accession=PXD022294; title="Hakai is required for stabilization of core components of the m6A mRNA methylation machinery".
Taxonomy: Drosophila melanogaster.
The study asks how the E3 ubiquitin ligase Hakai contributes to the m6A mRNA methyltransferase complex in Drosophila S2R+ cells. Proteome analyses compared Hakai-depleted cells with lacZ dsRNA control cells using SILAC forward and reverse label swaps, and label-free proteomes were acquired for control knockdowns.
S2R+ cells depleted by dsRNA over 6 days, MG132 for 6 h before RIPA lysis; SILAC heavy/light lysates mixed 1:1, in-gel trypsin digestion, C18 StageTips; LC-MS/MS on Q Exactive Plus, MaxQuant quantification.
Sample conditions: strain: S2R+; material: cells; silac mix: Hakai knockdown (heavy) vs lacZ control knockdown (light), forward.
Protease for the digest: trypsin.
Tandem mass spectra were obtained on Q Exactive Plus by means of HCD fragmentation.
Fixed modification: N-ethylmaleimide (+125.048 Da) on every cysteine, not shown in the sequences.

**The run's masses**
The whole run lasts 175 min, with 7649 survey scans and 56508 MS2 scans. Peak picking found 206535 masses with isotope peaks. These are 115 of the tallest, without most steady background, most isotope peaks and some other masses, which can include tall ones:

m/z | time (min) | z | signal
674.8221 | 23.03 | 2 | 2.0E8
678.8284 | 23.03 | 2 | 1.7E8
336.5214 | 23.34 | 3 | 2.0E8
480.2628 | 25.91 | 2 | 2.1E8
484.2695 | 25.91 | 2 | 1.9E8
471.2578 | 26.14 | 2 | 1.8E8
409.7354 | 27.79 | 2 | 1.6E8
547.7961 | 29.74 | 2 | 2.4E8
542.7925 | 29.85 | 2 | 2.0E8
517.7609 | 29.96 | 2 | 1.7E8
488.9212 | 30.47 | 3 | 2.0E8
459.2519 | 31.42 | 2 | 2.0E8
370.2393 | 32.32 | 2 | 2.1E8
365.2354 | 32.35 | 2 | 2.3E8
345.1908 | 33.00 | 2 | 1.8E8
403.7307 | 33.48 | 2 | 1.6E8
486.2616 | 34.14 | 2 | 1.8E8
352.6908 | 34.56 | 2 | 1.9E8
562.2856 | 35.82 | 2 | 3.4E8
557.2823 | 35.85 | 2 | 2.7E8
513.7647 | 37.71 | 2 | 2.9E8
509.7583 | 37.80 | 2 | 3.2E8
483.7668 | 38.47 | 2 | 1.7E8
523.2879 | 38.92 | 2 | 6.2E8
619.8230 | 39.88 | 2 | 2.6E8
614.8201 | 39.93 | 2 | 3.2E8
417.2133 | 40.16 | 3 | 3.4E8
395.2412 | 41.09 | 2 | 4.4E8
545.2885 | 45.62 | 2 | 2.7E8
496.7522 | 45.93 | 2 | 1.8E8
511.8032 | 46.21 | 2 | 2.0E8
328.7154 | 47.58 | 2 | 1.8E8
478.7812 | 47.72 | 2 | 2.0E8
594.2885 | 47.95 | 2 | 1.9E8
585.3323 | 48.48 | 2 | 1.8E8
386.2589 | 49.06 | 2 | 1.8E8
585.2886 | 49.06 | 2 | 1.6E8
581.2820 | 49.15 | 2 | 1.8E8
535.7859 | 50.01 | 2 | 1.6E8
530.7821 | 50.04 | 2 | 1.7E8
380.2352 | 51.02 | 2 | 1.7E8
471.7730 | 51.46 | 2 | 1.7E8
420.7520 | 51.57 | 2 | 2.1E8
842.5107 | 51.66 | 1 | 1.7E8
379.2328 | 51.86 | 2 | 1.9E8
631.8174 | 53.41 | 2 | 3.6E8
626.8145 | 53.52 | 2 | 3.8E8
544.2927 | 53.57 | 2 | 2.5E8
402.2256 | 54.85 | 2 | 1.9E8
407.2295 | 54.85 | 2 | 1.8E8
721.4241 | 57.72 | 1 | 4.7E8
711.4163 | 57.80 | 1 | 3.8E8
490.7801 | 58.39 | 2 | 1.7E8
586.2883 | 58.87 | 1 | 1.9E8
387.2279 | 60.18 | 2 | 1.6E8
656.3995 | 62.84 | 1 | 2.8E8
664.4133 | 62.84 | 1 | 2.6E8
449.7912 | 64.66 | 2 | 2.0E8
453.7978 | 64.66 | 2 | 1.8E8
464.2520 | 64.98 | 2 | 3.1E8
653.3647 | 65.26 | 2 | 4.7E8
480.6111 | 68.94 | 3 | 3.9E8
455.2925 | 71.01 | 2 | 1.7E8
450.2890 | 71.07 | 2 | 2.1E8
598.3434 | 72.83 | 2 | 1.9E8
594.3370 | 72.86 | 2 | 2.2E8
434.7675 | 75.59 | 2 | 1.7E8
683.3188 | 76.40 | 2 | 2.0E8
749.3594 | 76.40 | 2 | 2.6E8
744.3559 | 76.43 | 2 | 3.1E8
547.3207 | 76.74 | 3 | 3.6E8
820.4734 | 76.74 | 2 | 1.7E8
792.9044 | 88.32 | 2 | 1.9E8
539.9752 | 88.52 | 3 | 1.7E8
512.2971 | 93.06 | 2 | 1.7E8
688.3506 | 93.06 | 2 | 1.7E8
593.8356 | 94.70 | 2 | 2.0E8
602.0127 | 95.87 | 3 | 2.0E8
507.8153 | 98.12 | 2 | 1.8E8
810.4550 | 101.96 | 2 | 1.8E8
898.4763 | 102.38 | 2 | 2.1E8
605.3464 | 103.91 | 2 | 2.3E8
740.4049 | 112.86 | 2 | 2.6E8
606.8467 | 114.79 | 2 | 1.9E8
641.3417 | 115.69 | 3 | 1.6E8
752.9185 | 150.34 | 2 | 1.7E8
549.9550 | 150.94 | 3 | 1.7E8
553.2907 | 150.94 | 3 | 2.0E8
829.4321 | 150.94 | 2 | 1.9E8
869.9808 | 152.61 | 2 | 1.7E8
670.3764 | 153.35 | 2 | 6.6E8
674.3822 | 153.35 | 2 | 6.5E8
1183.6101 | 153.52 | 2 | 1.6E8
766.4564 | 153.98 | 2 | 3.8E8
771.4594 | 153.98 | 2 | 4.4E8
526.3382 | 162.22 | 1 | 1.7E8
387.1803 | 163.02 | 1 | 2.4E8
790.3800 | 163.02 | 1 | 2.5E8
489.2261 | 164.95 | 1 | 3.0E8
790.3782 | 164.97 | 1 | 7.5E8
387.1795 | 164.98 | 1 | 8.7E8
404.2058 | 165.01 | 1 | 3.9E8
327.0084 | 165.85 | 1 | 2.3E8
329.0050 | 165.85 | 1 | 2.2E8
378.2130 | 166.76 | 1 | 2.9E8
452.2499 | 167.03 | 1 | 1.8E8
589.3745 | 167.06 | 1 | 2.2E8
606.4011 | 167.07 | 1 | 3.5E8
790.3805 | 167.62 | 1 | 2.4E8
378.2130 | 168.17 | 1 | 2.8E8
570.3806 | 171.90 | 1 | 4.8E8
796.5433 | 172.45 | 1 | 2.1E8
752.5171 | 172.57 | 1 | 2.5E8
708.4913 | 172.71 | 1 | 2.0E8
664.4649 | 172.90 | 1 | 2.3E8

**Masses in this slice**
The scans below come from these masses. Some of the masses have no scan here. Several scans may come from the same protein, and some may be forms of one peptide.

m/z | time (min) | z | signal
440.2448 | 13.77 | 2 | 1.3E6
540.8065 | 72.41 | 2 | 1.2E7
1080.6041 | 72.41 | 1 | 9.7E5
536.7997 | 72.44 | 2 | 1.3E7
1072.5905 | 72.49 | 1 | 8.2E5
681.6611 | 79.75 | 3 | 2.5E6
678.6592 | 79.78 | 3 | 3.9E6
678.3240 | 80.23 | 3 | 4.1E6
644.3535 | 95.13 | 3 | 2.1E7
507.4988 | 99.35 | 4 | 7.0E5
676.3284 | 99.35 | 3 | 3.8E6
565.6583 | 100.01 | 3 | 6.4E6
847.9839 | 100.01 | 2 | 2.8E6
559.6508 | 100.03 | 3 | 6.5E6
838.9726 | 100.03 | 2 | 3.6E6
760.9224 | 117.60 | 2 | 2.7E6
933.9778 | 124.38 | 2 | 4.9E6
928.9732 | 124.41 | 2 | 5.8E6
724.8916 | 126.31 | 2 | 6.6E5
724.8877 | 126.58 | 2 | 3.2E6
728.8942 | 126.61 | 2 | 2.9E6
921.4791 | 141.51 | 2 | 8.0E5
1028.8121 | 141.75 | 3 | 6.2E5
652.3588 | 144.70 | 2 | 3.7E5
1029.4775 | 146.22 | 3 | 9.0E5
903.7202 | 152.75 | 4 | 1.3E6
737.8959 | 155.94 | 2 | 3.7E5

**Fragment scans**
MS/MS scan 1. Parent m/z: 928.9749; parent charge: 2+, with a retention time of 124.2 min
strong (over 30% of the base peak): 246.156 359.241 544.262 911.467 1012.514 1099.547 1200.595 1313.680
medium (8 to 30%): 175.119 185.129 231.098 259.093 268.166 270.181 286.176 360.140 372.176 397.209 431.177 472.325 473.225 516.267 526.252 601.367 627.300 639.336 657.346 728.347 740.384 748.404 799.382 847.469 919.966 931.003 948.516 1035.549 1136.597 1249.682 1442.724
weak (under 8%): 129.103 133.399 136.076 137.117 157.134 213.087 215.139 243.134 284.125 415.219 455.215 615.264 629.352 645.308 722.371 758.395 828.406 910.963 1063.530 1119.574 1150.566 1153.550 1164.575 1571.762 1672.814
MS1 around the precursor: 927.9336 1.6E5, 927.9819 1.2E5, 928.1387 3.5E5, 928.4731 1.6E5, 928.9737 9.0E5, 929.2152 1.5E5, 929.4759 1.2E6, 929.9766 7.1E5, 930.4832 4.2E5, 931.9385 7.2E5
Peak annotations:
y1 +R: 175.119
y2 +A: 246.156
y3 +I: 359.241
y4 +I: 472.325
y5 +E: 601.367
y6 +M(+15.99): 748.404
y7 +Y: 911.467
y8 +T: 1012.514
y9 +S: 1099.547
y10 +T: 1200.595
y11 +L: 1313.680
y12 +E: 1442.724
y13 +E: 1571.762
y14 +T: 1672.814
b2 +IA: 185.129
b3 +T: 286.176
b4 +E: 415.219
b5 +E: 544.262
b6 +L: 657.346
b7 +T: 758.395
y7-CH4SO: 847.469
y8-CH4SO: 948.516
y9-CH4SO: 1035.549
y10-CH4SO: 1136.597
y11-CH4SO: 1249.682
b3-H2O: 268.166
b4-H2O: 397.209
b5-H2O: 526.252
b6-H2O: 639.336
b7-H2O: 740.384
a2: 157.134
a5: 516.267
a6: 629.352
parent-H2O 2+: 919.966
internal-TE-H2O: 213.087
internal-LT: 215.139
internal-TE: 231.098
internal-EL: 243.134
internal-EE: 259.093
internal-TEE: 360.140
internal-EEL: 372.176
internal-ATEE: 431.177
internal-TEEL: 473.225
immonium Y: 136.076
Best match: IATEELTSTYM(+15.99)EIIAR
Confidence: confident
Protein: Acyl-coenzyme A oxidase (CG17544, Q95TH0)

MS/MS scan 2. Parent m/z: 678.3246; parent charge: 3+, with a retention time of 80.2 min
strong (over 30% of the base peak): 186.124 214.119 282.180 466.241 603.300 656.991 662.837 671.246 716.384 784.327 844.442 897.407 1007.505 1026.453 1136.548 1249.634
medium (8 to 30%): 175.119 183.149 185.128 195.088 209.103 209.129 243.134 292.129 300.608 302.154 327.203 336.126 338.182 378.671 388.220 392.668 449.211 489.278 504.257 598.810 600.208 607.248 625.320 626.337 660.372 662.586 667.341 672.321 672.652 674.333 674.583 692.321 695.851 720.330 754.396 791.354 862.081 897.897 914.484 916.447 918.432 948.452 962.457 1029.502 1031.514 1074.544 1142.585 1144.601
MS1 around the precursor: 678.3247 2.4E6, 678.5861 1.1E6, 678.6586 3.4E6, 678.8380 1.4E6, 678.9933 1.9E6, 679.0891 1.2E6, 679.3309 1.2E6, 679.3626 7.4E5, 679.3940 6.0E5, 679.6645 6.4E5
Peak annotations:
y1 +R: 175.119
y2 +Y: 338.182
y3 +Q: 466.241
y4 +H: 603.300
y4 2+: 302.154
y5 +L: 716.384
y6 +Q: 844.442
y7 +Y: 1007.505
y7 2+: 504.257
y8 +E: 1136.548
y9 +L: 1249.634
y9 2+: 625.320
y15 2+: 948.452
b2 +HG: 195.088
b5 +EEM(+15.99): 600.208
b5 2+: 300.608
b6 +A: 671.246
b6 2+: 336.126
b7 +I: 784.327
b7 2+: 392.668
b8 +L: 897.407
b8 2+: 449.211
b9 +E: 1026.453
y15-CH4SO 2+: 916.447
b6-CH4SO: 607.248
b7-CH4SO: 720.330
b9-CH4SO: 962.457
parent-CH4SO 3+: 656.991
parent-H2O 3+: 672.321
parent-NH3 3+: 672.652
internal-AI: 185.128
internal-LE: 243.134
internal-YQ: 292.129
Best match: HGEEM(+15.99)AILEYQLHQYR
Confidence: confident
Protein: Acyl-coenzyme A oxidase (CG17544, Q95TH0)

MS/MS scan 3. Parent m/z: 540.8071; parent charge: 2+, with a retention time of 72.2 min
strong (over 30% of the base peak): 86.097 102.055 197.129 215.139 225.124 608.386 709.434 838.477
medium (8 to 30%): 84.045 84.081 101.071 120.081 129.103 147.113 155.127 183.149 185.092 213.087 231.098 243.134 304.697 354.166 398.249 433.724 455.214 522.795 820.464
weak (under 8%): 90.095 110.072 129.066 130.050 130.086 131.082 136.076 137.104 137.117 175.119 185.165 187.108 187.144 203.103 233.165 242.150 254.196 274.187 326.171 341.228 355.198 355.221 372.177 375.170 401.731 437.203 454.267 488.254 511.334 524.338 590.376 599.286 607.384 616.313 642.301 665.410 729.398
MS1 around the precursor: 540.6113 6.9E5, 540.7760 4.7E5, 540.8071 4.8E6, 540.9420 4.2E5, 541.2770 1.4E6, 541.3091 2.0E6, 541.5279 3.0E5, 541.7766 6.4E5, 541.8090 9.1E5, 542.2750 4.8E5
Peak annotations:
y1 +K(+8.01): 155.127
y2 +V: 254.196
y3 +S: 341.228
y4 +G: 398.249
y5 +I: 511.334
y6 +P: 608.386
y6 2+: 304.697
y7 +T: 709.434
y7 2+: 355.221
y8 +E: 838.477
b2 +EL: 243.134
b3 +E: 372.177
y1-H2O: 137.117
y6-H2O: 590.376
y8-H2O: 820.464
b2-H2O: 225.124
b3-H2O: 354.166
b4-H2O: 455.214
a1: 102.055
a2: 215.139
internal-SV: 187.108
internal-ET-CO: 203.103
internal-ET-H2O: 213.087
internal-ET: 231.098
internal-PIGS: 355.198
internal-PIGSV: 454.267
immonium E-H2O: 84.045
immonium L/I: 86.097
Best match: ELETPIGSVK(+8.01)
Confidence: confident
Protein: Acyl-coenzyme A oxidase (CG17544, Q95TH0)

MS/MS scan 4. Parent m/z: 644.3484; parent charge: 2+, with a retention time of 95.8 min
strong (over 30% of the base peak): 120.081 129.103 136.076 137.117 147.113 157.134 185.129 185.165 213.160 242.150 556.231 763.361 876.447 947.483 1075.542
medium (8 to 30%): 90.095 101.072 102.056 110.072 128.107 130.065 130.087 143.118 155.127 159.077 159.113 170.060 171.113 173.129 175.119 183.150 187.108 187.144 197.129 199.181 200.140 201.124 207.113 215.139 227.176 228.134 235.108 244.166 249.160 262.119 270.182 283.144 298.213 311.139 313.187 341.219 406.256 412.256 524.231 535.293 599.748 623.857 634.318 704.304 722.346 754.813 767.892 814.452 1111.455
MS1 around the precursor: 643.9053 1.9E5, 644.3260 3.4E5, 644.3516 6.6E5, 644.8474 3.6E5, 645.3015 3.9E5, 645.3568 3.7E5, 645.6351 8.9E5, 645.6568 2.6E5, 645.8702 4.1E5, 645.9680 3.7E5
Peak annotations:
y1 +R(+10.01): 185.129
y2 +G: 242.150
y3 +A: 313.187
y6 +SFS: 634.318
y7 +E: 763.361
y8 +L: 876.447
y9 +A: 947.483
y11 +GA: 1075.542
b2 +VL: 213.160
b3 +G: 270.182
b4 +A: 341.219
b5 +A: 412.256
a2: 185.165
immonium E: 102.056
immonium F: 120.081
Best match: VLGAALESFSAGR(+10.01)
Confidence: fairly confident
Protein: Acyl-coenzyme A oxidase (CG17544, Q95TH0)

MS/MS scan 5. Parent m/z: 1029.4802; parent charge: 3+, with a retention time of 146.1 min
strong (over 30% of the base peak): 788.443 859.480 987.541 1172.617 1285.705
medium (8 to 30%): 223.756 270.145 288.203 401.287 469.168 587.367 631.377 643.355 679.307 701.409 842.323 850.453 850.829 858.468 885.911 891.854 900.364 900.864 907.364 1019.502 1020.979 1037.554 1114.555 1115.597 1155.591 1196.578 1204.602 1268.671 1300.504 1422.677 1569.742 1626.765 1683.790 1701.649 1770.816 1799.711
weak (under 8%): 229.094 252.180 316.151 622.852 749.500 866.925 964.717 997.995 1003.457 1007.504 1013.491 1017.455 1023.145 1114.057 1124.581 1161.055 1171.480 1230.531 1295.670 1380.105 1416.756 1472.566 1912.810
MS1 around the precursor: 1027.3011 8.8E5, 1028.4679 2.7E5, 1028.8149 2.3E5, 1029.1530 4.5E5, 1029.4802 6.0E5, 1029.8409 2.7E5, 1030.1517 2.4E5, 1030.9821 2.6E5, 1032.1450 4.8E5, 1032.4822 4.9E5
Peak annotations:
y2 +LR: 288.203
y3 +L: 401.287
y4 +W: 587.367
y5 +N: 701.409
y6 +S: 788.443
y7 +A: 859.480
y8 +Q: 987.541
y9 +Q: 1115.597
y10 +G: 1172.617
y11 +L: 1285.705
y11 2+: 643.355
b4: 469.168
b6 +PL: 679.307
b7 +C: 907.364
b9 +TY: 1171.480
b12 +EGD: 1472.566
b14 2+ +NN: 850.829
b15 +V: 1799.711
b15 2+: 900.364
b16 +L: 1912.810
y10-NH3: 1155.591
y11-NH3: 1268.671
b14-NH3 2+: 842.323
b15-NH3 2+: 891.854
internal-NN: 229.094
b15 2+ 13C: 900.864
Best match: TDHDPLCTYEGDNNVLGQQASNWLLR picked at isotope +2
Confidence: confident
Protein: Acyl-coenzyme A oxidase (CG17544, Q95TH0)

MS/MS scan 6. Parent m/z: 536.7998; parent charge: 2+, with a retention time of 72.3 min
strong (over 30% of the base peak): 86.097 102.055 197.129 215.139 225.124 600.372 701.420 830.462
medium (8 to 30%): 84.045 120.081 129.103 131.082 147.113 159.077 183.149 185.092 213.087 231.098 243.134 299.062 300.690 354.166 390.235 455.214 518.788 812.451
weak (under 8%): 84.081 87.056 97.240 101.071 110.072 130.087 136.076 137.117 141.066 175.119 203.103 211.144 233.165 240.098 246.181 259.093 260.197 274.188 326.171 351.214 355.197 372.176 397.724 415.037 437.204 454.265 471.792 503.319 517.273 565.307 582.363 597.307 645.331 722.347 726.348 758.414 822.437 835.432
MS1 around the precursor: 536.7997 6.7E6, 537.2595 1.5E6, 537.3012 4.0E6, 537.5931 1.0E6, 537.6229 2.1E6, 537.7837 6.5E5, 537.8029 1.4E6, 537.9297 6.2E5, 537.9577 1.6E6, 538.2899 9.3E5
Compared with scan 3, this peptide measures about 8.01 Da lighter. Recurring here: scan 3's b2 and b3. Moved by the same mass: that scan's y1 to 147.113, y2 to 246.181, y4 to 390.235, y5 to 503.319, y6 to 600.372.
Peak annotations:
y1 +K: 147.113
y2 +V: 246.181
y4 +GS: 390.235
y5 +I: 503.319
y6 +P: 600.372
y6 2+: 300.690
y7 +T: 701.420
y7 2+: 351.214
y8 +E: 830.462
b2 +EL: 243.134
b3 +E: 372.176
y1-H2O: 129.103
y1-NH3: 130.087
y6-H2O: 582.363
y8-H2O: 812.451
b2-H2O: 225.124
b3-H2O: 354.166
b4-H2O: 455.214
a1: 102.055
a2: 215.139
internal-PI-CO: 183.149
internal-ET-CO: 203.103
internal-PI: 211.144
internal-ET-H2O: 213.087
internal-ET: 231.098
internal-PIGS: 355.197
internal-PIGSV: 454.265
immonium E-H2O: 84.045
immonium K-NH3: 84.081
immonium L/I: 86.097
Best match: ELETPIGSVK
Confidence: confident
Protein: Acyl-coenzyme A oxidase (CG17544, Q95TH0)

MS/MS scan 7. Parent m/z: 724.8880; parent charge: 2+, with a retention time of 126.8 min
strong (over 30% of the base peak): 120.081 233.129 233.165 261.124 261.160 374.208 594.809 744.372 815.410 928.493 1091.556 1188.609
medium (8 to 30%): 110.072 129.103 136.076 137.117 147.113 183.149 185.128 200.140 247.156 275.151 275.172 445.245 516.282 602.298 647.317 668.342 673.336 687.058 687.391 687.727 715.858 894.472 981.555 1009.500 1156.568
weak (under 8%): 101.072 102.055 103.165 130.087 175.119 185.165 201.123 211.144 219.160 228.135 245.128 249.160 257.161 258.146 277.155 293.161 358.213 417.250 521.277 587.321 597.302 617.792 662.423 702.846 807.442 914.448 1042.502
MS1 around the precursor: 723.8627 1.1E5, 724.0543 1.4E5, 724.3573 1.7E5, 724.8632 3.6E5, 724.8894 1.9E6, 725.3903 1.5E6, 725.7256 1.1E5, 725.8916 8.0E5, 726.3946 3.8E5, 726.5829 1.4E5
Peak annotations:
y1 +K: 147.113
y2 +Q: 275.172
y4 +CV: 602.298
y5 +A: 673.336
y6 +A: 744.372
y7 +A: 815.410
y8 +L: 928.493
y9 +Y: 1091.556
y10 +P: 1188.609
y10 2+: 594.809
y11 2+ +F: 668.342
b2 +IF: 261.160
b3 +P: 358.213
b4 +Y: 521.277
y1-H2O: 129.103
y1-NH3: 130.087
y2-H2O: 257.161
y2-NH3: 258.146
b6-H2O: 687.391
a2: 233.165
internal-LA: 185.128
internal-VQ-CO: 200.140
internal-VQ: 228.135
internal-PY-CO: 233.129
internal-FP: 245.128
internal-YL-CO: 249.160
internal-PY: 261.124
internal-YL: 277.155
internal-PYL: 374.208
internal-PYLA: 445.245
internal-PYLAA: 516.282
internal-PYLAAA: 587.321
immonium Q: 101.072
immonium F: 120.081
immonium Y: 136.076
Best match: IFPYLAAACVQK
Confidence: confident
Protein: Acyl-coenzyme A oxidase (CG17544, Q95TH0)

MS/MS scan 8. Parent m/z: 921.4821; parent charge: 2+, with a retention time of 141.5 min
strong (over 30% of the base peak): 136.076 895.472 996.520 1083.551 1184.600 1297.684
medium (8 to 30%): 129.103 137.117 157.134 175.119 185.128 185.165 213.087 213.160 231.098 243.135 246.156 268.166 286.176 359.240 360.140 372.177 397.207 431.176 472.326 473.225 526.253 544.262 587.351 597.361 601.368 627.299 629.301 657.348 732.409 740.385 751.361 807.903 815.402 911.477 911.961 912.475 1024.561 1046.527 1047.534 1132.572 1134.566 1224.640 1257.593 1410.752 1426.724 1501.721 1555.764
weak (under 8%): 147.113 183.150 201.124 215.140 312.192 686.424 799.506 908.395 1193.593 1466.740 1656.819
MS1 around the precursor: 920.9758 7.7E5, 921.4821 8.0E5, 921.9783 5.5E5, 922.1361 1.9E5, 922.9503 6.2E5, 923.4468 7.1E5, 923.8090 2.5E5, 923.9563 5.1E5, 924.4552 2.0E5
Peak annotations:
y1 +R: 175.119
y2 +A: 246.156
y3 +I: 359.240
y4 +I: 472.326
y5 +E: 601.368
y6 +M: 732.409
y7 +Y: 895.472
y8 +T: 996.520
y9 +S: 1083.551
y10 +T: 1184.600
y11 +L: 1297.684
y12 +E: 1426.724
y13 +E: 1555.764
y14 +T: 1656.819
b2 +IA: 185.128
b3 +T: 286.176
b5 +EE: 544.262
b6 +L: 657.348
b3-H2O: 268.166
b4-H2O: 397.207
b5-H2O: 526.253
b7-H2O: 740.385
a2: 157.134
parent-H2O 2+: 911.961
internal-TE-H2O: 213.087
internal-LT: 215.140
internal-TE: 231.098
internal-EL: 243.135
internal-TEE: 360.140
internal-EEL: 372.177
internal-ATEE: 431.176
internal-TEEL: 473.225
immonium Y: 136.076
Best match: IATEELTSTYMEIIAR picked at isotope +1
Confidence: fairly confident
Protein: Acyl-coenzyme A oxidase (CG17544, Q95TH0)

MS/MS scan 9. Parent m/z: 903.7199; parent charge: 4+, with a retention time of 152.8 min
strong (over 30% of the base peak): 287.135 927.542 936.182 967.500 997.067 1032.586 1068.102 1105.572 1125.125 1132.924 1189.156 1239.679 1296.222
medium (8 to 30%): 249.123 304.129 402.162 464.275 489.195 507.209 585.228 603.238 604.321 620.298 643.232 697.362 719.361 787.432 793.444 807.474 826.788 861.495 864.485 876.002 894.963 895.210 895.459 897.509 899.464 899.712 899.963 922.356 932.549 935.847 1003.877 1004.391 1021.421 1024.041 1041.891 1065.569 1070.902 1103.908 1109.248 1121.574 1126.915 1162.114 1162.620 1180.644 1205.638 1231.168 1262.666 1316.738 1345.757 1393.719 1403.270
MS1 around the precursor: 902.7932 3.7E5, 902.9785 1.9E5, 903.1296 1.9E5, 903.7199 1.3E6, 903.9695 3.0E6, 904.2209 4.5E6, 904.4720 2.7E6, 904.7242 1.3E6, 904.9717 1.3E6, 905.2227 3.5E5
Peak annotations:
y5: 604.321
y8 +PLI: 927.542
y8 2+: 464.275
y12: 1316.738
y15 2+ +ALI: 807.474
y16 2+ +H: 876.002
y17 2+ +I: 932.549
y18 2+ +E: 997.067
y19 2+ +A: 1032.586
y20 2+ +A: 1068.102
y21 2+ +N: 1125.125
y22 2+ +Q: 1189.156
y23 2+ +T: 1239.679
y23 3+: 826.788
y24 2+ +L: 1296.222
y24 3+: 864.485
y25 2+ +V: 1345.757
y25 3+: 897.509
y26 2+ +D: 1403.270
y26 3+: 935.847
y28 3+ +GF: 1003.877
y29 3+ +N: 1041.891
y30 3+ +S: 1070.902
y31 3+ +D: 1109.248
y32 3+ +A: 1132.924
b3 +SQA: 287.135
b4 +D: 402.162
b5 +S: 489.195
b6 +N: 603.238
b9 +GFD: 922.356
b10 +V: 1021.421
y22-NH3 2+: 1180.644
y23-NH3 2+: 1231.168
b6-H2O: 585.228
b7-NH3: 643.232
b10-NH3: 1004.391
parent-NH3 4+: 899.464
parent-NH3 4+ 13C: 899.712
parent-NH3 4+ 13C2: 899.963
y26 3+ 13C: 936.182
Best match: SQADSNGFDVLTQNAAEIHALISSSKPLITWAAR
Confidence: confident
Protein: Acyl-coenzyme A oxidase (CG17544, Q95TH0)

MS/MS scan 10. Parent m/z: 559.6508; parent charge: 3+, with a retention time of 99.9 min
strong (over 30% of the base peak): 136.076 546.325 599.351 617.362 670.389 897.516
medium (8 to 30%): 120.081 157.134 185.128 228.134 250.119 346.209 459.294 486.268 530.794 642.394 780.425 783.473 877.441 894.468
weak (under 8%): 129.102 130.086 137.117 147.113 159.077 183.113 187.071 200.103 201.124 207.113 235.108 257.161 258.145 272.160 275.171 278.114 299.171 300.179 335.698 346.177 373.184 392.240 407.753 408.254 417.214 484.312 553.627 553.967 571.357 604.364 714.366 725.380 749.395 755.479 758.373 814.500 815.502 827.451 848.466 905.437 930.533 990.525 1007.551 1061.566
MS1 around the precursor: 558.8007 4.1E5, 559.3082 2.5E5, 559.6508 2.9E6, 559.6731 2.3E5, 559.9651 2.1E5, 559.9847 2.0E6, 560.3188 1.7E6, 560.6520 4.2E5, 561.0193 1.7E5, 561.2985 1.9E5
Peak annotations:
y1 +K: 147.113
y2 +Q: 275.171
y3 +A: 346.209
y4 +L: 459.294
y5 +S: 546.325
y6 +A: 617.362
y7 +Y: 780.425
y8 +N: 894.468
y9 +L: 1007.551
b3 +RSE: 373.184
b4 +L: 486.268
b5 +L: 599.351
b5 2+: 300.179
b6 +A: 670.389
b6 2+: 335.698
b7 +L: 783.473
b7 2+: 392.240
b8 +N: 897.516
b9 2+ +Y: 530.794
y1-H2O: 129.102
y1-NH3: 130.086
y2-H2O: 257.161
y2-NH3: 258.145
y8-NH3: 877.441
y9-NH3: 990.525
y10-NH3: 1061.566
a5: 571.357
a6: 642.394
a7: 755.479
internal-LA-CO: 157.134
internal-AS: 159.077
internal-SL-H2O: 183.113
internal-LA: 185.128
internal-AQ: 200.103
internal-SL: 201.124
internal-YA-CO: 207.113
internal-LN: 228.134
internal-YA: 235.108
internal-NY-CO: 250.119
internal-ASL: 272.160
internal-NY: 278.114
internal-ALN: 299.171
immonium Y: 136.076
Best match: RSELLALNYASLAQK
Confidence: confident
Protein: Acyl-coenzyme A oxidase (CG17544, Q95TH0)

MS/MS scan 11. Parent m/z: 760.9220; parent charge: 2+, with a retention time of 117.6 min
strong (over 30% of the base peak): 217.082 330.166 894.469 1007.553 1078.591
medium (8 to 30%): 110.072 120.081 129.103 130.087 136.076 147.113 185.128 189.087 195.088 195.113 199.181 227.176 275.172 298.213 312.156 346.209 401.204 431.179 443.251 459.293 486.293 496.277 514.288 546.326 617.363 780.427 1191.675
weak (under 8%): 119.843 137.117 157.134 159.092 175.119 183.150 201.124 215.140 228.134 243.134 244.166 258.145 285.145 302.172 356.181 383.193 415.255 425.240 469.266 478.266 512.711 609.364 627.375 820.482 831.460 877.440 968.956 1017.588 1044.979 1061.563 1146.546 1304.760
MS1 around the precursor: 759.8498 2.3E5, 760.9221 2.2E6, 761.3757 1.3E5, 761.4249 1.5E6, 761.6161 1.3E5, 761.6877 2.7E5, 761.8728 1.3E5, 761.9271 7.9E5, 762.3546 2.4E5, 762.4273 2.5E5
Relative to scan 10, this peptide measures about 156.10 Da lighter. The peaks in common include that scan's y2, y3, y4, y5, y6, y7, y8 and y9. Moved by the same mass: scan 10's b3 to 217.082 (b2 here), b4 to 330.166 (b3 here), b5 to 443.251 (b4 here), b6 to 514.288 (b5 here), b7 to 627.375 (b6 here).
Peak annotations:
y1 +K: 147.113
y2 +Q: 275.172
y3 +A: 346.209
y4 +L: 459.293
y5 +S: 546.326
y6 +A: 617.363
y7 +Y: 780.427
y8 +N: 894.469
y9 +L: 1007.553
y10 +A: 1078.591
y11 +L: 1191.675
y12 +L: 1304.760
b2 +SE: 217.082
b3 +L: 330.166
b4 +L: 443.251
b5 +A: 514.288
b6 +L: 627.375
y1-H2O: 129.103
y1-NH3: 130.087
y2-NH3: 258.145
y8-NH3: 877.440
y10-NH3: 1061.563
b3-H2O: 312.156
b4-H2O: 425.240
b5-H2O: 496.277
b6-H2O: 609.364
a2: 189.087
a3: 302.172
a4: 415.255
a5: 486.293
internal-LA-CO: 157.134
internal-LA: 185.128
internal-LL-CO: 199.181
internal-SL: 201.124
internal-EL-CO: 215.140
internal-LL: 227.176
internal-LN: 228.134
internal-EL: 243.134
internal-LLA: 298.213
immonium Y: 136.076
Best match: SELLALNYASLAQK
Confidence: confident
Protein: Acyl-coenzyme A oxidase (CG17544, Q95TH0)

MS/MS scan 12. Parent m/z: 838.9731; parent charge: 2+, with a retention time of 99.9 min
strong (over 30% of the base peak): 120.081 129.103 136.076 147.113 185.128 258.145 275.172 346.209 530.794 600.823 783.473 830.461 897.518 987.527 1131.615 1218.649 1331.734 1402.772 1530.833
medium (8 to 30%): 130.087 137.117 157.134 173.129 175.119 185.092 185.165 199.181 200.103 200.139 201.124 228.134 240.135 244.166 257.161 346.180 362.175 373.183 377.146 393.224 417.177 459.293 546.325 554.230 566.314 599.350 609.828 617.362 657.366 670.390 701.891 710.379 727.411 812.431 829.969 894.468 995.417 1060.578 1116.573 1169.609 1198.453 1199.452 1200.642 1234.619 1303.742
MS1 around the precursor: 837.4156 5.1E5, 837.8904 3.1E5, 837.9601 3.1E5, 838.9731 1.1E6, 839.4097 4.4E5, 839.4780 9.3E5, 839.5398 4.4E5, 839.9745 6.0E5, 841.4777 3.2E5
The same neutral mass as scan 10, at another charge and at about the same time. Shared peaks include that scan's b9 2+, y1, y2, y3, y4, y5, y6 and y8.
Peak annotations:
y1 +K: 147.113
y2 +Q: 275.172
y3 +A: 346.209
y4 +L: 459.293
y5 +S: 546.325
y6 +A: 617.362
y8 +NY: 894.468
b3 +RSE: 373.183
b5 +LL: 599.350
b6 +A: 670.390
b7 +L: 783.473
b8 +N: 897.518
b9 +Y: 1060.578
b9 2+: 530.794
b10 +A: 1131.615
b10 2+: 566.314
b11 +S: 1218.649
b11 2+: 609.828
b12 +L: 1331.734
b13 +A: 1402.772
b13 2+: 701.891
b14 +Q: 1530.833
y1-H2O: 129.103
y1-NH3: 130.087
y2-H2O: 257.161
y2-NH3: 258.145
b11-H2O: 1200.642
b11-H2O 2+: 600.823
b12-H2O 2+: 657.366
a12: 1303.742
parent-H2O 2+: 829.969
parent-NH3 2+: 830.461
internal-LA-CO: 157.134
internal-SL-CO: 173.129
internal-LA: 185.128
internal-AQ: 200.103
internal-LN-CO: 200.139
internal-SL: 201.124
internal-LN: 228.134
immonium Y: 136.076
Best match: RSELLALNYASLAQK
Confidence: confident
Protein: Acyl-coenzyme A oxidase (CG17544, Q95TH0)

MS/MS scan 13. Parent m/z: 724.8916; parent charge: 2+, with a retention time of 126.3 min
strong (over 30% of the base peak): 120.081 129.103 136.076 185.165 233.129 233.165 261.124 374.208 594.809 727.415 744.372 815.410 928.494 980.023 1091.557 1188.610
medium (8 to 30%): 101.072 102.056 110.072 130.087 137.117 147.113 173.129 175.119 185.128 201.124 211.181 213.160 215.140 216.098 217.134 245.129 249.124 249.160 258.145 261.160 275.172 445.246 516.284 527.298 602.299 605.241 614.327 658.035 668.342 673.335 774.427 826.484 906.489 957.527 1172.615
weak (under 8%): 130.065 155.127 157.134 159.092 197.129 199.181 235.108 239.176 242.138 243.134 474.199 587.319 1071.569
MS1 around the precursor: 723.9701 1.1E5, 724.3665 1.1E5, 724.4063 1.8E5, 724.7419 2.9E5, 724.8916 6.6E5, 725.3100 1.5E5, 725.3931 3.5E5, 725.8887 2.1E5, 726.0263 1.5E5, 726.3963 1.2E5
The same precursor as scan 7 and at about the same time. The peaks in common include that scan's y5, y6, y7, y8, y9, y10, y10 2+ and y11 2+.
Peak annotations:
y1 +K: 147.113
y2 +Q: 275.172
y4 +CV: 602.299
y5 +A: 673.335
y6 +A: 744.372
y7 +A: 815.410
y8 +L: 928.494
y9 +Y: 1091.557
y10 +P: 1188.610
y10 2+: 594.809
y11 2+ +F: 668.342
b2 +IF: 261.160
y1-H2O: 129.103
y1-NH3: 130.087
y2-NH3: 258.145
a2: 233.165
internal-LA-CO: 157.134
internal-LA: 185.128
internal-FP-CO: 217.134
internal-PY-CO: 233.129
internal-FP: 245.129
internal-PY: 261.124
internal-PYL: 374.208
internal-PYLA: 445.246
internal-PYLAA: 516.284
internal-PYLAAA: 587.319
immonium Q: 101.072
immonium F: 120.081
immonium Y: 136.076
Best match: IFPYLAAACVQK
Confidence: fairly confident
Protein: Acyl-coenzyme A oxidase (CG17544, Q95TH0)

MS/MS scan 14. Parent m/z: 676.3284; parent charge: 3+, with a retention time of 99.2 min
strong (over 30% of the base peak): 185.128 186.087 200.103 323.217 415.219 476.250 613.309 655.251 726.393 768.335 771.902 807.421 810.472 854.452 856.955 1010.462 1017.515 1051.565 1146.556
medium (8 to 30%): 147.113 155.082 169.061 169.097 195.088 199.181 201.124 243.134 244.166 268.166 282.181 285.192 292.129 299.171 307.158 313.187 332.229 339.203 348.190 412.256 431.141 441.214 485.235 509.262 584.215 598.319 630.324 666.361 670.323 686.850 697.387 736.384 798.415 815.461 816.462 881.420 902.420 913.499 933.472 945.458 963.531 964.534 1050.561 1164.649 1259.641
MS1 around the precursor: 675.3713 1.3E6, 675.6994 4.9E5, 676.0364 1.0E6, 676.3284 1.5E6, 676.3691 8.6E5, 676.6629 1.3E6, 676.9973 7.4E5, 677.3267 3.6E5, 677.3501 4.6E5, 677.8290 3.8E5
Peak annotations:
y1 +R(+10.01): 185.128
y2 +Y: 348.190
y3 +Q: 476.250
y4 +H: 613.309
y4 2+: 307.158
y5 +L: 726.393
y6 +Q: 854.452
y7 +Y: 1017.515
y7 2+: 509.262
y8 +E: 1146.556
y9 +L: 1259.641
y9 2+: 630.324
y15 2+: 945.458
b2 +HG: 195.088
b5 +EEM: 584.215
b6 +A: 655.251
b7 +I: 768.335
b8 +L: 881.420
b8 2+: 441.214
b9 +E: 1010.462
parent-H2O 3+: 670.323
Best match: HGEEMAILEYQLHQYR(+10.01)
Confidence: confident
Protein: Acyl-coenzyme A oxidase (CG17544, Q95TH0)

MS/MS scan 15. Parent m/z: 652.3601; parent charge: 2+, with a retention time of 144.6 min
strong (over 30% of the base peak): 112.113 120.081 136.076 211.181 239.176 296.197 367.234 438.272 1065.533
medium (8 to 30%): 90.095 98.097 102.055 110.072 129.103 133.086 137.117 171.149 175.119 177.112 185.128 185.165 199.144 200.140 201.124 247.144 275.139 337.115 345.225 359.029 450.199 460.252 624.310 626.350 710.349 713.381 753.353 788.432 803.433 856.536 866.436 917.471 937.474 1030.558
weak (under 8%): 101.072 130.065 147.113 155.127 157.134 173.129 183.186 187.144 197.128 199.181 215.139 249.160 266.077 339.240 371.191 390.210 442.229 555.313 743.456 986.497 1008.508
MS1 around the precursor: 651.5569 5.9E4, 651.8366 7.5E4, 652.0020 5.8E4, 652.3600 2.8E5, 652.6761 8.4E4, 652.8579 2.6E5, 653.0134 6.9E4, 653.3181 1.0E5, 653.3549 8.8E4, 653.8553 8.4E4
Peak annotations:
y1 +R: 175.119
y4 +SAG: 390.210
y6 +SF: 624.310
y7 +E: 753.353
y8 +L: 866.436
y9 +A: 937.474
y10 +A: 1008.508
y11 +G: 1065.533
b2 +(+26.02)-VL: 239.176
b3 +G: 296.197
b4 +A: 367.234
b5 +A: 438.272
a1: 98.097
a2: 211.181
a4: 339.240
internal-AL-CO: 157.134
internal-AL: 185.128
immonium E: 102.055
immonium F: 120.081
Best match: (+26.02)-VLGAALESFSAGR
Confidence: leaning
Protein: Acyl-coenzyme A oxidase (CG17544, Q95TH0), if the peptide is right

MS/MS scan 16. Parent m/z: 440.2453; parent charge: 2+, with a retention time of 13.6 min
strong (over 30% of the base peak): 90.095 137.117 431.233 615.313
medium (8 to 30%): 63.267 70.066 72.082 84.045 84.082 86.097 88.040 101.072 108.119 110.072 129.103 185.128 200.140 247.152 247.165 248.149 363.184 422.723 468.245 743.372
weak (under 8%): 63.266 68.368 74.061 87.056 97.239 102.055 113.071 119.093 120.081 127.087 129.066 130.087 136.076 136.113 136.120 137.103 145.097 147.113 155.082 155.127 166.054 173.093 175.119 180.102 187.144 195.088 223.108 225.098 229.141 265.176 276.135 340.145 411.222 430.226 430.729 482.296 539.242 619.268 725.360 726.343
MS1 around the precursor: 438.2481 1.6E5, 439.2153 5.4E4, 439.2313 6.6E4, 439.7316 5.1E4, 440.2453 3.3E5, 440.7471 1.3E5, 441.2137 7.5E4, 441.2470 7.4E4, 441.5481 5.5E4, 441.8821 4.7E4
Peak annotations:
y1 +R(+10.01): 185.128
y3 +PE: 411.222
y4 +G: 468.245
y5 +F: 615.313
y6 +Q: 743.372
b2 +K(+8.01)Q: 265.176
y6-H2O: 725.360
y6-NH3: 726.343
y6-H2O 2+: 363.184
b2-H2O: 247.165
b2-NH3: 248.149
immonium P: 70.066
immonium E-H2O: 84.045
immonium Q: 101.072
immonium E: 102.055
immonium F: 120.081
Best match: K(+8.01)QFGPER(+10.01)
Confidence: confident
Protein: Acyl-coenzyme A oxidase (CG17544, Q95TH0)

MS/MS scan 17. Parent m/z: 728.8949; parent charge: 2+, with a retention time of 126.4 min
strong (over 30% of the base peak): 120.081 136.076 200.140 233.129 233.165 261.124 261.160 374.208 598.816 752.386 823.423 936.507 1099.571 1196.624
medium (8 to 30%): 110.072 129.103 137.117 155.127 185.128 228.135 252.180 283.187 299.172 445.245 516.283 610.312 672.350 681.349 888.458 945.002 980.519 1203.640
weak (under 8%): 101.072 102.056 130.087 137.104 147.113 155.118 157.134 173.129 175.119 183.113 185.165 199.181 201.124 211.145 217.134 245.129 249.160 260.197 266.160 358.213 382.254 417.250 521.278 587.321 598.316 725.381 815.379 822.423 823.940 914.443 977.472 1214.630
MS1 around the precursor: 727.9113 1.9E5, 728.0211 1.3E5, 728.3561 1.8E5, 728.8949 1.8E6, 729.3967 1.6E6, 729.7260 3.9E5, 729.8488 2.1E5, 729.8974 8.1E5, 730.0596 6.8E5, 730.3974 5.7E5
Relative to scan 13, the neutral mass is about 8.01 Da heavier. Shared peaks include scan 13's b2. Moved by the same mass: scan 13's y2 to 283.187, y4 to 610.312, y5 to 681.349, y6 to 752.386, y7 to 823.423.
Peak annotations:
y1 +K(+8.01): 155.127
y2 +Q: 283.187
y3 +V: 382.254
y4 +C: 610.312
y5 +A: 681.349
y6 +A: 752.386
y7 +A: 823.423
y8 +L: 936.507
y9 +Y: 1099.571
y10 +P: 1196.624
y10 2+: 598.816
y11 2+ +F: 672.350
b2 +IF: 261.160
b3 +P: 358.213
b4 +Y: 521.278
y1-H2O: 137.117
y2-NH3: 266.160
a2: 233.165
internal-LA-CO: 157.134
internal-LA: 185.128
internal-VQ-CO: 200.140
internal-FP-CO: 217.134
internal-VQ: 228.135
internal-PY-CO: 233.129
internal-FP: 245.129
internal-PY: 261.124
internal-PYL: 374.208
internal-PYLA: 445.245
internal-PYLAA: 516.283
internal-PYLAAA: 587.321
immonium Q: 101.072
immonium F: 120.081
immonium Y: 136.076
Best match: IFPYLAAACVQK(+8.01)
Confidence: confident
Protein: Acyl-coenzyme A oxidase (CG17544, Q95TH0)

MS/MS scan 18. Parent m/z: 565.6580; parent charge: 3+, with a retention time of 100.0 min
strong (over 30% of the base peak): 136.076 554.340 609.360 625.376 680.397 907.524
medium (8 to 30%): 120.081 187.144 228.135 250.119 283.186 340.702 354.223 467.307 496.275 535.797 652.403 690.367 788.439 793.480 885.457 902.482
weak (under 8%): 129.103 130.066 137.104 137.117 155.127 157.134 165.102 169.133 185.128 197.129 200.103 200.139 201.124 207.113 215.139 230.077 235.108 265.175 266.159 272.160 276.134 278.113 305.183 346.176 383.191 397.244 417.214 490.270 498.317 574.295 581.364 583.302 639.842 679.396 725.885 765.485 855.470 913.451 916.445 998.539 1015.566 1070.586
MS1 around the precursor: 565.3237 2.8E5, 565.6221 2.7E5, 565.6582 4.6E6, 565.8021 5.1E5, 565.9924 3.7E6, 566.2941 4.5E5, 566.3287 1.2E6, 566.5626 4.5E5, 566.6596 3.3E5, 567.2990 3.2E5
Peak annotations:
y1 +K(+8.01): 155.127
y2 +Q: 283.186
y3 +A: 354.223
y4 +L: 467.307
y5 +S: 554.340
y6 +A: 625.376
y7 +Y: 788.439
y8 +N: 902.482
y9 +L: 1015.566
b3 +R(+10.01)SE: 383.191
b4 +L: 496.275
b5 +L: 609.360
b5 2+: 305.183
b6 +A: 680.397
b6 2+: 340.702
b7 +L: 793.480
b7 2+: 397.244
b8 +N: 907.524
b9 +Y: 1070.586
b9 2+: 535.797
y1-H2O: 137.117
y2-H2O: 265.175
y2-NH3: 266.159
y8-NH3: 885.457
y9-NH3: 998.539
a5: 581.364
a6: 652.403
a7: 765.485
internal-LA-CO: 157.134
internal-LA: 185.128
internal-AQ: 200.103
internal-LN-CO: 200.139
internal-SL: 201.124
internal-YA-CO: 207.113
internal-LN: 228.135
internal-YA: 235.108
internal-NY-CO: 250.119
internal-ASL: 272.160
internal-NY: 278.113
immonium Y: 136.076
Best match: R(+10.01)SELLALNYASLAQK(+8.01)
Confidence: confident
Protein: Acyl-coenzyme A oxidase (CG17544, Q95TH0)

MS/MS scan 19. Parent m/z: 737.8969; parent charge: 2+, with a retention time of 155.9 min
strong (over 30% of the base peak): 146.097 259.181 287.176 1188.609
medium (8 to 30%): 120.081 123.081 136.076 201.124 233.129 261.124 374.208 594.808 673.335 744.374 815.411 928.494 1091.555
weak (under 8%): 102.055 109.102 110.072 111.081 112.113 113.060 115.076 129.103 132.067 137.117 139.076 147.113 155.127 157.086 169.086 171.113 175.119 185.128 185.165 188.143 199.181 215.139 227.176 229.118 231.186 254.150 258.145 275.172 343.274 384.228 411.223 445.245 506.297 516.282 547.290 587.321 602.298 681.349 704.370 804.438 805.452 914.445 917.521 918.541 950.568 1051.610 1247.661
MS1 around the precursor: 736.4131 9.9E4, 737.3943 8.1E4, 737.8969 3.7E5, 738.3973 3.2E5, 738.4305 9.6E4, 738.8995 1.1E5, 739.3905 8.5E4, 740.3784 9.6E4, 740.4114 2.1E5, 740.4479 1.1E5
Compared with scan 13, the neutral mass is about 26.01 Da heavier. Recurring here: scan 13's y4, y5, y6, y7, y8, y9, y10 and y10 2+. Shifted by that mass: that scan's b2 to 287.176.
Peak annotations:
y1 +K: 147.113
y2 +Q: 275.172
y4 +CV: 602.298
y5 +A: 673.335
y6 +A: 744.374
y7 +A: 815.411
y8 +L: 928.494
y9 +Y: 1091.555
y10 +P: 1188.609
y10 2+: 594.808
b2 +(+26.02)-IF: 287.176
b3 +P: 384.228
b4 +Y: 547.290
y1-H2O: 129.103
y2-NH3: 258.145
a1: 112.113
a2: 259.181
internal-LA: 185.128
internal-PY-CO: 233.129
internal-PY: 261.124
internal-PYL: 374.208
internal-PYLA: 445.245
internal-PYLAA: 516.282
internal-PYLAAA: 587.321
immonium F: 120.081
immonium Y: 136.076
Best match: (+26.02)-IFPYLAAACVQK
Confidence: leaning
Protein: Acyl-coenzyme A oxidase (CG17544, Q95TH0), if the peptide is right

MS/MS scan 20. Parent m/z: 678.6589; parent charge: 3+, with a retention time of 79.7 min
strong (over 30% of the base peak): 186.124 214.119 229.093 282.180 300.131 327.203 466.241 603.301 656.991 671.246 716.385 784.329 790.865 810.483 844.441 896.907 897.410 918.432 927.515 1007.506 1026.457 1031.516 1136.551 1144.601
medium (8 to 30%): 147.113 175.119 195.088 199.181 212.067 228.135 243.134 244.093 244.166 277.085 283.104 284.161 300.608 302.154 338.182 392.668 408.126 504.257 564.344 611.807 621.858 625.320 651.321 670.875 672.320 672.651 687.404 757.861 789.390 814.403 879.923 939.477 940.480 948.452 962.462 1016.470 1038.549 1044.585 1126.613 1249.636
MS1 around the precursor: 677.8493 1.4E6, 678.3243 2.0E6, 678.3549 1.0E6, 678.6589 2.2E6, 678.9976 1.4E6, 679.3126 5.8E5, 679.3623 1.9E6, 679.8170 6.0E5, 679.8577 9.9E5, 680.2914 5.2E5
Peak annotations:
y1 +R: 175.119
y2 +Y: 338.182
y3 +Q: 466.241
y4 +H: 603.301
y4 2+: 302.154
y5 +L: 716.385
y6 +Q: 844.441
y7 +Y: 1007.506
y7 2+: 504.257
y8 +E: 1136.551
y9 +L: 1249.636
y9 2+: 625.320
y15 2+: 948.452
b2 +HG: 195.088
b5 2+ +EEM(+15.99): 300.608
b6 +A: 671.246
b7 +I: 784.329
b7 2+: 392.668
b8 +L: 897.410
b9 +E: 1026.457
b9-CH4SO: 962.462
parent-CH4SO 3+: 656.991
parent-H2O 3+: 672.320
parent-NH3 3+: 672.651
Best match: HGEEM(+15.99)AILEYQLHQYR picked at isotope +1
Confidence: confident
Protein: Acyl-coenzyme A oxidase (CG17544, Q95TH0)

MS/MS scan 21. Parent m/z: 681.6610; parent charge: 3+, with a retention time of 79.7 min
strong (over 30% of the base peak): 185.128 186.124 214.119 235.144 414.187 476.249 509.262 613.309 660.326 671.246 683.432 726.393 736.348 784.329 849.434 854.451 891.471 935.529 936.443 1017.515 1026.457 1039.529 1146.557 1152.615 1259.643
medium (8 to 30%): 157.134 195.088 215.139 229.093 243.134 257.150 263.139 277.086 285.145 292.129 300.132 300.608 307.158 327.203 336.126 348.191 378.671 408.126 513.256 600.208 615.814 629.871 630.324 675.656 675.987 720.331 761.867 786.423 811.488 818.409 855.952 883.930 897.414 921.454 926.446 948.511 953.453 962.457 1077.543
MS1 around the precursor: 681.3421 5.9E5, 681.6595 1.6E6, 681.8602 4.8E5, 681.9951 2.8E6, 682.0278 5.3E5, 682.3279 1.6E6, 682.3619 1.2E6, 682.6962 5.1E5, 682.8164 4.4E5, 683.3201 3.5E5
Against scan 2, this peptide measures about 10.01 Da heavier. Shared peaks include that scan's b2, b5, b5 2+, b6, b6 2+, b7, b8 and b9. Moved by the same mass, divided by the ion's charge: that scan's y1 to 185.128, y2 to 348.191, y3 to 476.249, y4 to 613.309, y4 2+ to 307.158.
Peak annotations:
y1 +R(+10.01): 185.128
y2 +Y: 348.191
y3 +Q: 476.249
y4 +H: 613.309
y4 2+: 307.158
y5 +L: 726.393
y6 +Q: 854.451
y7 +Y: 1017.515
y7 2+: 509.262
y8 +E: 1146.557
y9 +L: 1259.643
y9 2+: 630.324
y15 2+: 953.453
b2 +HG: 195.088
b5 +EEM(+15.99): 600.208
b5 2+: 300.608
b6 +A: 671.246
b6 2+: 336.126
b7 +I: 784.329
b8 +L: 897.414
b9 +E: 1026.457
y15-CH4SO 2+: 921.454
b7-CH4SO: 720.331
b9-CH4SO: 962.457
parent-CH4SO 3+: 660.326
parent-H2O 3+: 675.656
parent-NH3 3+: 675.987
Best match: HGEEM(+15.99)AILEYQLHQYR(+10.01)
Confidence: confident
Protein: Acyl-coenzyme A oxidase (CG17544, Q95TH0)

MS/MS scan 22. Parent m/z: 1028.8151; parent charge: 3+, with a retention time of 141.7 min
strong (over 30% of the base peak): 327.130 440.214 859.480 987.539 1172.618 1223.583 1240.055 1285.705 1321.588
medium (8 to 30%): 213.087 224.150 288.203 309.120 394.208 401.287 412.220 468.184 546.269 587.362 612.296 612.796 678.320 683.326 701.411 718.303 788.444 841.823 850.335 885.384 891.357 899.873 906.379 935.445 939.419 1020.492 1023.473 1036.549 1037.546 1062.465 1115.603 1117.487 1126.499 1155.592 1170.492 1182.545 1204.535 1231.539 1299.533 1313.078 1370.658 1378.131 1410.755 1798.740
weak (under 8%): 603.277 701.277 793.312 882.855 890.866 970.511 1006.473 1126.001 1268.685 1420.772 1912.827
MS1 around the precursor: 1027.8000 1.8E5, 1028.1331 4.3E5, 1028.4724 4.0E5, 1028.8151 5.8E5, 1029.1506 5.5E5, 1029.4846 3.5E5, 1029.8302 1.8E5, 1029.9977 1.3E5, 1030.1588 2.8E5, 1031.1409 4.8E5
Peak annotations:
y2 +LR: 288.203
y3 +L: 401.287
y4 +W: 587.362
y5 +N: 701.411
y6 +S: 788.444
y7 +A: 859.480
y8 +Q: 987.539
y9 +Q: 1115.603
y10 +G: 1172.618
y11 +L: 1285.705
y8-NH3: 970.511
y10-NH3: 1155.592
y11-NH3: 1268.685
b14-H2O 2+: 841.823
b15-H2O 2+: 891.357
Best match: TDHDPLCTYEGDNNVLGQQASNWLLR
Confidence: fairly confident
Protein: Acyl-coenzyme A oxidase (CG17544, Q95TH0)

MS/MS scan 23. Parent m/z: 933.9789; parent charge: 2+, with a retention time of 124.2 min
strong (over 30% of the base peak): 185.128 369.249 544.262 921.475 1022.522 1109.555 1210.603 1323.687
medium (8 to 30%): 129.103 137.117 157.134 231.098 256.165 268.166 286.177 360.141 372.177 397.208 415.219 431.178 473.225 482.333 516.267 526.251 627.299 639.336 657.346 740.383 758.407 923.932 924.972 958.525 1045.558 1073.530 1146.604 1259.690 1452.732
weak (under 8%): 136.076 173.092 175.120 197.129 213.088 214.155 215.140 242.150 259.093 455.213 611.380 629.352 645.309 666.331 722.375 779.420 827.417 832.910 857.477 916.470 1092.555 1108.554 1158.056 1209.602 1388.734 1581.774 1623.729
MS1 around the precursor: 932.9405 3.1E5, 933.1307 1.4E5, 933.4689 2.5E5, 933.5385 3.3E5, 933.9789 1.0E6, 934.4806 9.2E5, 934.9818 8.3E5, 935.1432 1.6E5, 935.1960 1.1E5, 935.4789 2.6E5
Compared with scan 1, this peptide measures about 10.01 Da heavier. Shared peaks include scan 1's b2, b3, b4, b5 and b6. Shifted by that mass: scan 1's y2 to 256.165, y3 to 369.249, y4 to 482.333, y5 to 611.380, y7 to 921.475.
Peak annotations:
y2 +AR(+10.01): 256.165
y3 +I: 369.249
y4 +I: 482.333
y5 +E: 611.380
y7 +YM(+15.99): 921.475
y8 +T: 1022.522
y10 +TS: 1210.603
y11 +L: 1323.687
y12 +E: 1452.732
y13 +E: 1581.774
b2 +IA: 185.128
b3 +T: 286.177
b4 +E: 415.219
b5 +E: 544.262
b6 +L: 657.346
y7-CH4SO: 857.477
y8-CH4SO: 958.525
y9-CH4SO: 1045.558
y10-CH4SO: 1146.604
y11-CH4SO: 1259.690
y12-CH4SO: 1388.734
y14-H2O 2+: 832.910
b3-H2O: 268.166
b4-H2O: 397.208
b5-H2O: 526.251
b6-H2O: 639.336
b7-H2O: 740.383
b8-H2O: 827.417
a2: 157.134
a5: 516.267
a6: 629.352
parent-H2O 2+: 924.972
internal-AT: 173.092
internal-LT-H2O: 197.129
internal-TE-H2O: 213.088
internal-LT: 215.140
internal-TE: 231.098
internal-EE: 259.093
internal-TEE: 360.141
internal-EEL: 372.177
internal-ATEE: 431.178
internal-TEEL: 473.225
immonium Y: 136.076
Best match: IATEELTSTYM(+15.99)EIIAR(+10.01)
Confidence: confident
Protein: Acyl-coenzyme A oxidase (CG17544, Q95TH0)

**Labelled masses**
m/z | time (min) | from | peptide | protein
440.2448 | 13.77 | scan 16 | K(+8.01)QFGPER(+10.01) | Acyl-coenzyme A oxidase (Q95TH0)
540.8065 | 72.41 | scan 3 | ELETPIGSVK(+8.01) | Acyl-coenzyme A oxidase (Q95TH0)
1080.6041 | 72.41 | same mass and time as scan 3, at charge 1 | ELETPIGSVK(+8.01) | Acyl-coenzyme A oxidase (Q95TH0)
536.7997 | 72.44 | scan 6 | ELETPIGSVK | Acyl-coenzyme A oxidase (Q95TH0)
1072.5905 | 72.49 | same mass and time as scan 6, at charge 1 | ELETPIGSVK | Acyl-coenzyme A oxidase (Q95TH0)
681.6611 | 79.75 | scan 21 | HGEEM(+15.99)AILEYQLHQYR(+10.01) | Acyl-coenzyme A oxidase (Q95TH0)
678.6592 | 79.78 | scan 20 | HGEEM(+15.99)AILEYQLHQYR picked at isotope +1 | Acyl-coenzyme A oxidase (Q95TH0)
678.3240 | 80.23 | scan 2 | HGEEM(+15.99)AILEYQLHQYR | Acyl-coenzyme A oxidase (Q95TH0)
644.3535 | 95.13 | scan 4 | VLGAALESFSAGR(+10.01) | Acyl-coenzyme A oxidase (Q95TH0)
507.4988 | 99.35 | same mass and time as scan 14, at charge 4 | HGEEMAILEYQLHQYR(+10.01) | Acyl-coenzyme A oxidase (Q95TH0)
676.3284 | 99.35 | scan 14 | HGEEMAILEYQLHQYR(+10.01) | Acyl-coenzyme A oxidase (Q95TH0)
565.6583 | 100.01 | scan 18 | R(+10.01)SELLALNYASLAQK(+8.01) | Acyl-coenzyme A oxidase (Q95TH0)
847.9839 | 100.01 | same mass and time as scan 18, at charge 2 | R(+10.01)SELLALNYASLAQK(+8.01) | Acyl-coenzyme A oxidase (Q95TH0)
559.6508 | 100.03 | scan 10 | RSELLALNYASLAQK | Acyl-coenzyme A oxidase (Q95TH0)
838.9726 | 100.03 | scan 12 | RSELLALNYASLAQK | Acyl-coenzyme A oxidase (Q95TH0)
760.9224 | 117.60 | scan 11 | SELLALNYASLAQK | Acyl-coenzyme A oxidase (Q95TH0)
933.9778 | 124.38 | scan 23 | IATEELTSTYM(+15.99)EIIAR(+10.01) | Acyl-coenzyme A oxidase (Q95TH0)
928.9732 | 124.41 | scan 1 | IATEELTSTYM(+15.99)EIIAR | Acyl-coenzyme A oxidase (Q95TH0)
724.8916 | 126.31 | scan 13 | IFPYLAAACVQK | Acyl-coenzyme A oxidase (Q95TH0)
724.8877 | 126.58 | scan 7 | IFPYLAAACVQK | Acyl-coenzyme A oxidase (Q95TH0)
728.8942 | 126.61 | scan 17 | IFPYLAAACVQK(+8.01) | Acyl-coenzyme A oxidase (Q95TH0)
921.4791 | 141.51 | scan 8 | IATEELTSTYMEIIAR picked at isotope +1 | Acyl-coenzyme A oxidase (Q95TH0)
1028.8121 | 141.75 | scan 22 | TDHDPLCTYEGDNNVLGQQASNWLLR | Acyl-coenzyme A oxidase (Q95TH0)
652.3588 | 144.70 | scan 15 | (+26.02)-VLGAALESFSAGR (uncertain) | Acyl-coenzyme A oxidase (Q95TH0), if the peptide is right
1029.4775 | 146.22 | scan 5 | TDHDPLCTYEGDNNVLGQQASNWLLR picked at isotope +2 | Acyl-coenzyme A oxidase (Q95TH0)
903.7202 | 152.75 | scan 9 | SQADSNGFDVLTQNAAEIHALISSSKPLITWAAR | Acyl-coenzyme A oxidase (Q95TH0)
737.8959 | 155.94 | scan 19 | (+26.02)-IFPYLAAACVQK (uncertain) | Acyl-coenzyme A oxidase (Q95TH0), if the peptide is right

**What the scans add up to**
- Scans 1, 2, 3, 4, 5, 6, 7, 8, 9, 10, 11, 12, 13, 14, 16, 17, 18, 20, 21, 22 and 23: 10 peptides of Acyl-coenzyme A oxidase (CG17544, Q95TH0). These scans cover residues 296-308, 334-418, 444-469, 475-484 and 489-503 of its 693 residues. Scans 15 and 19 may belong here too.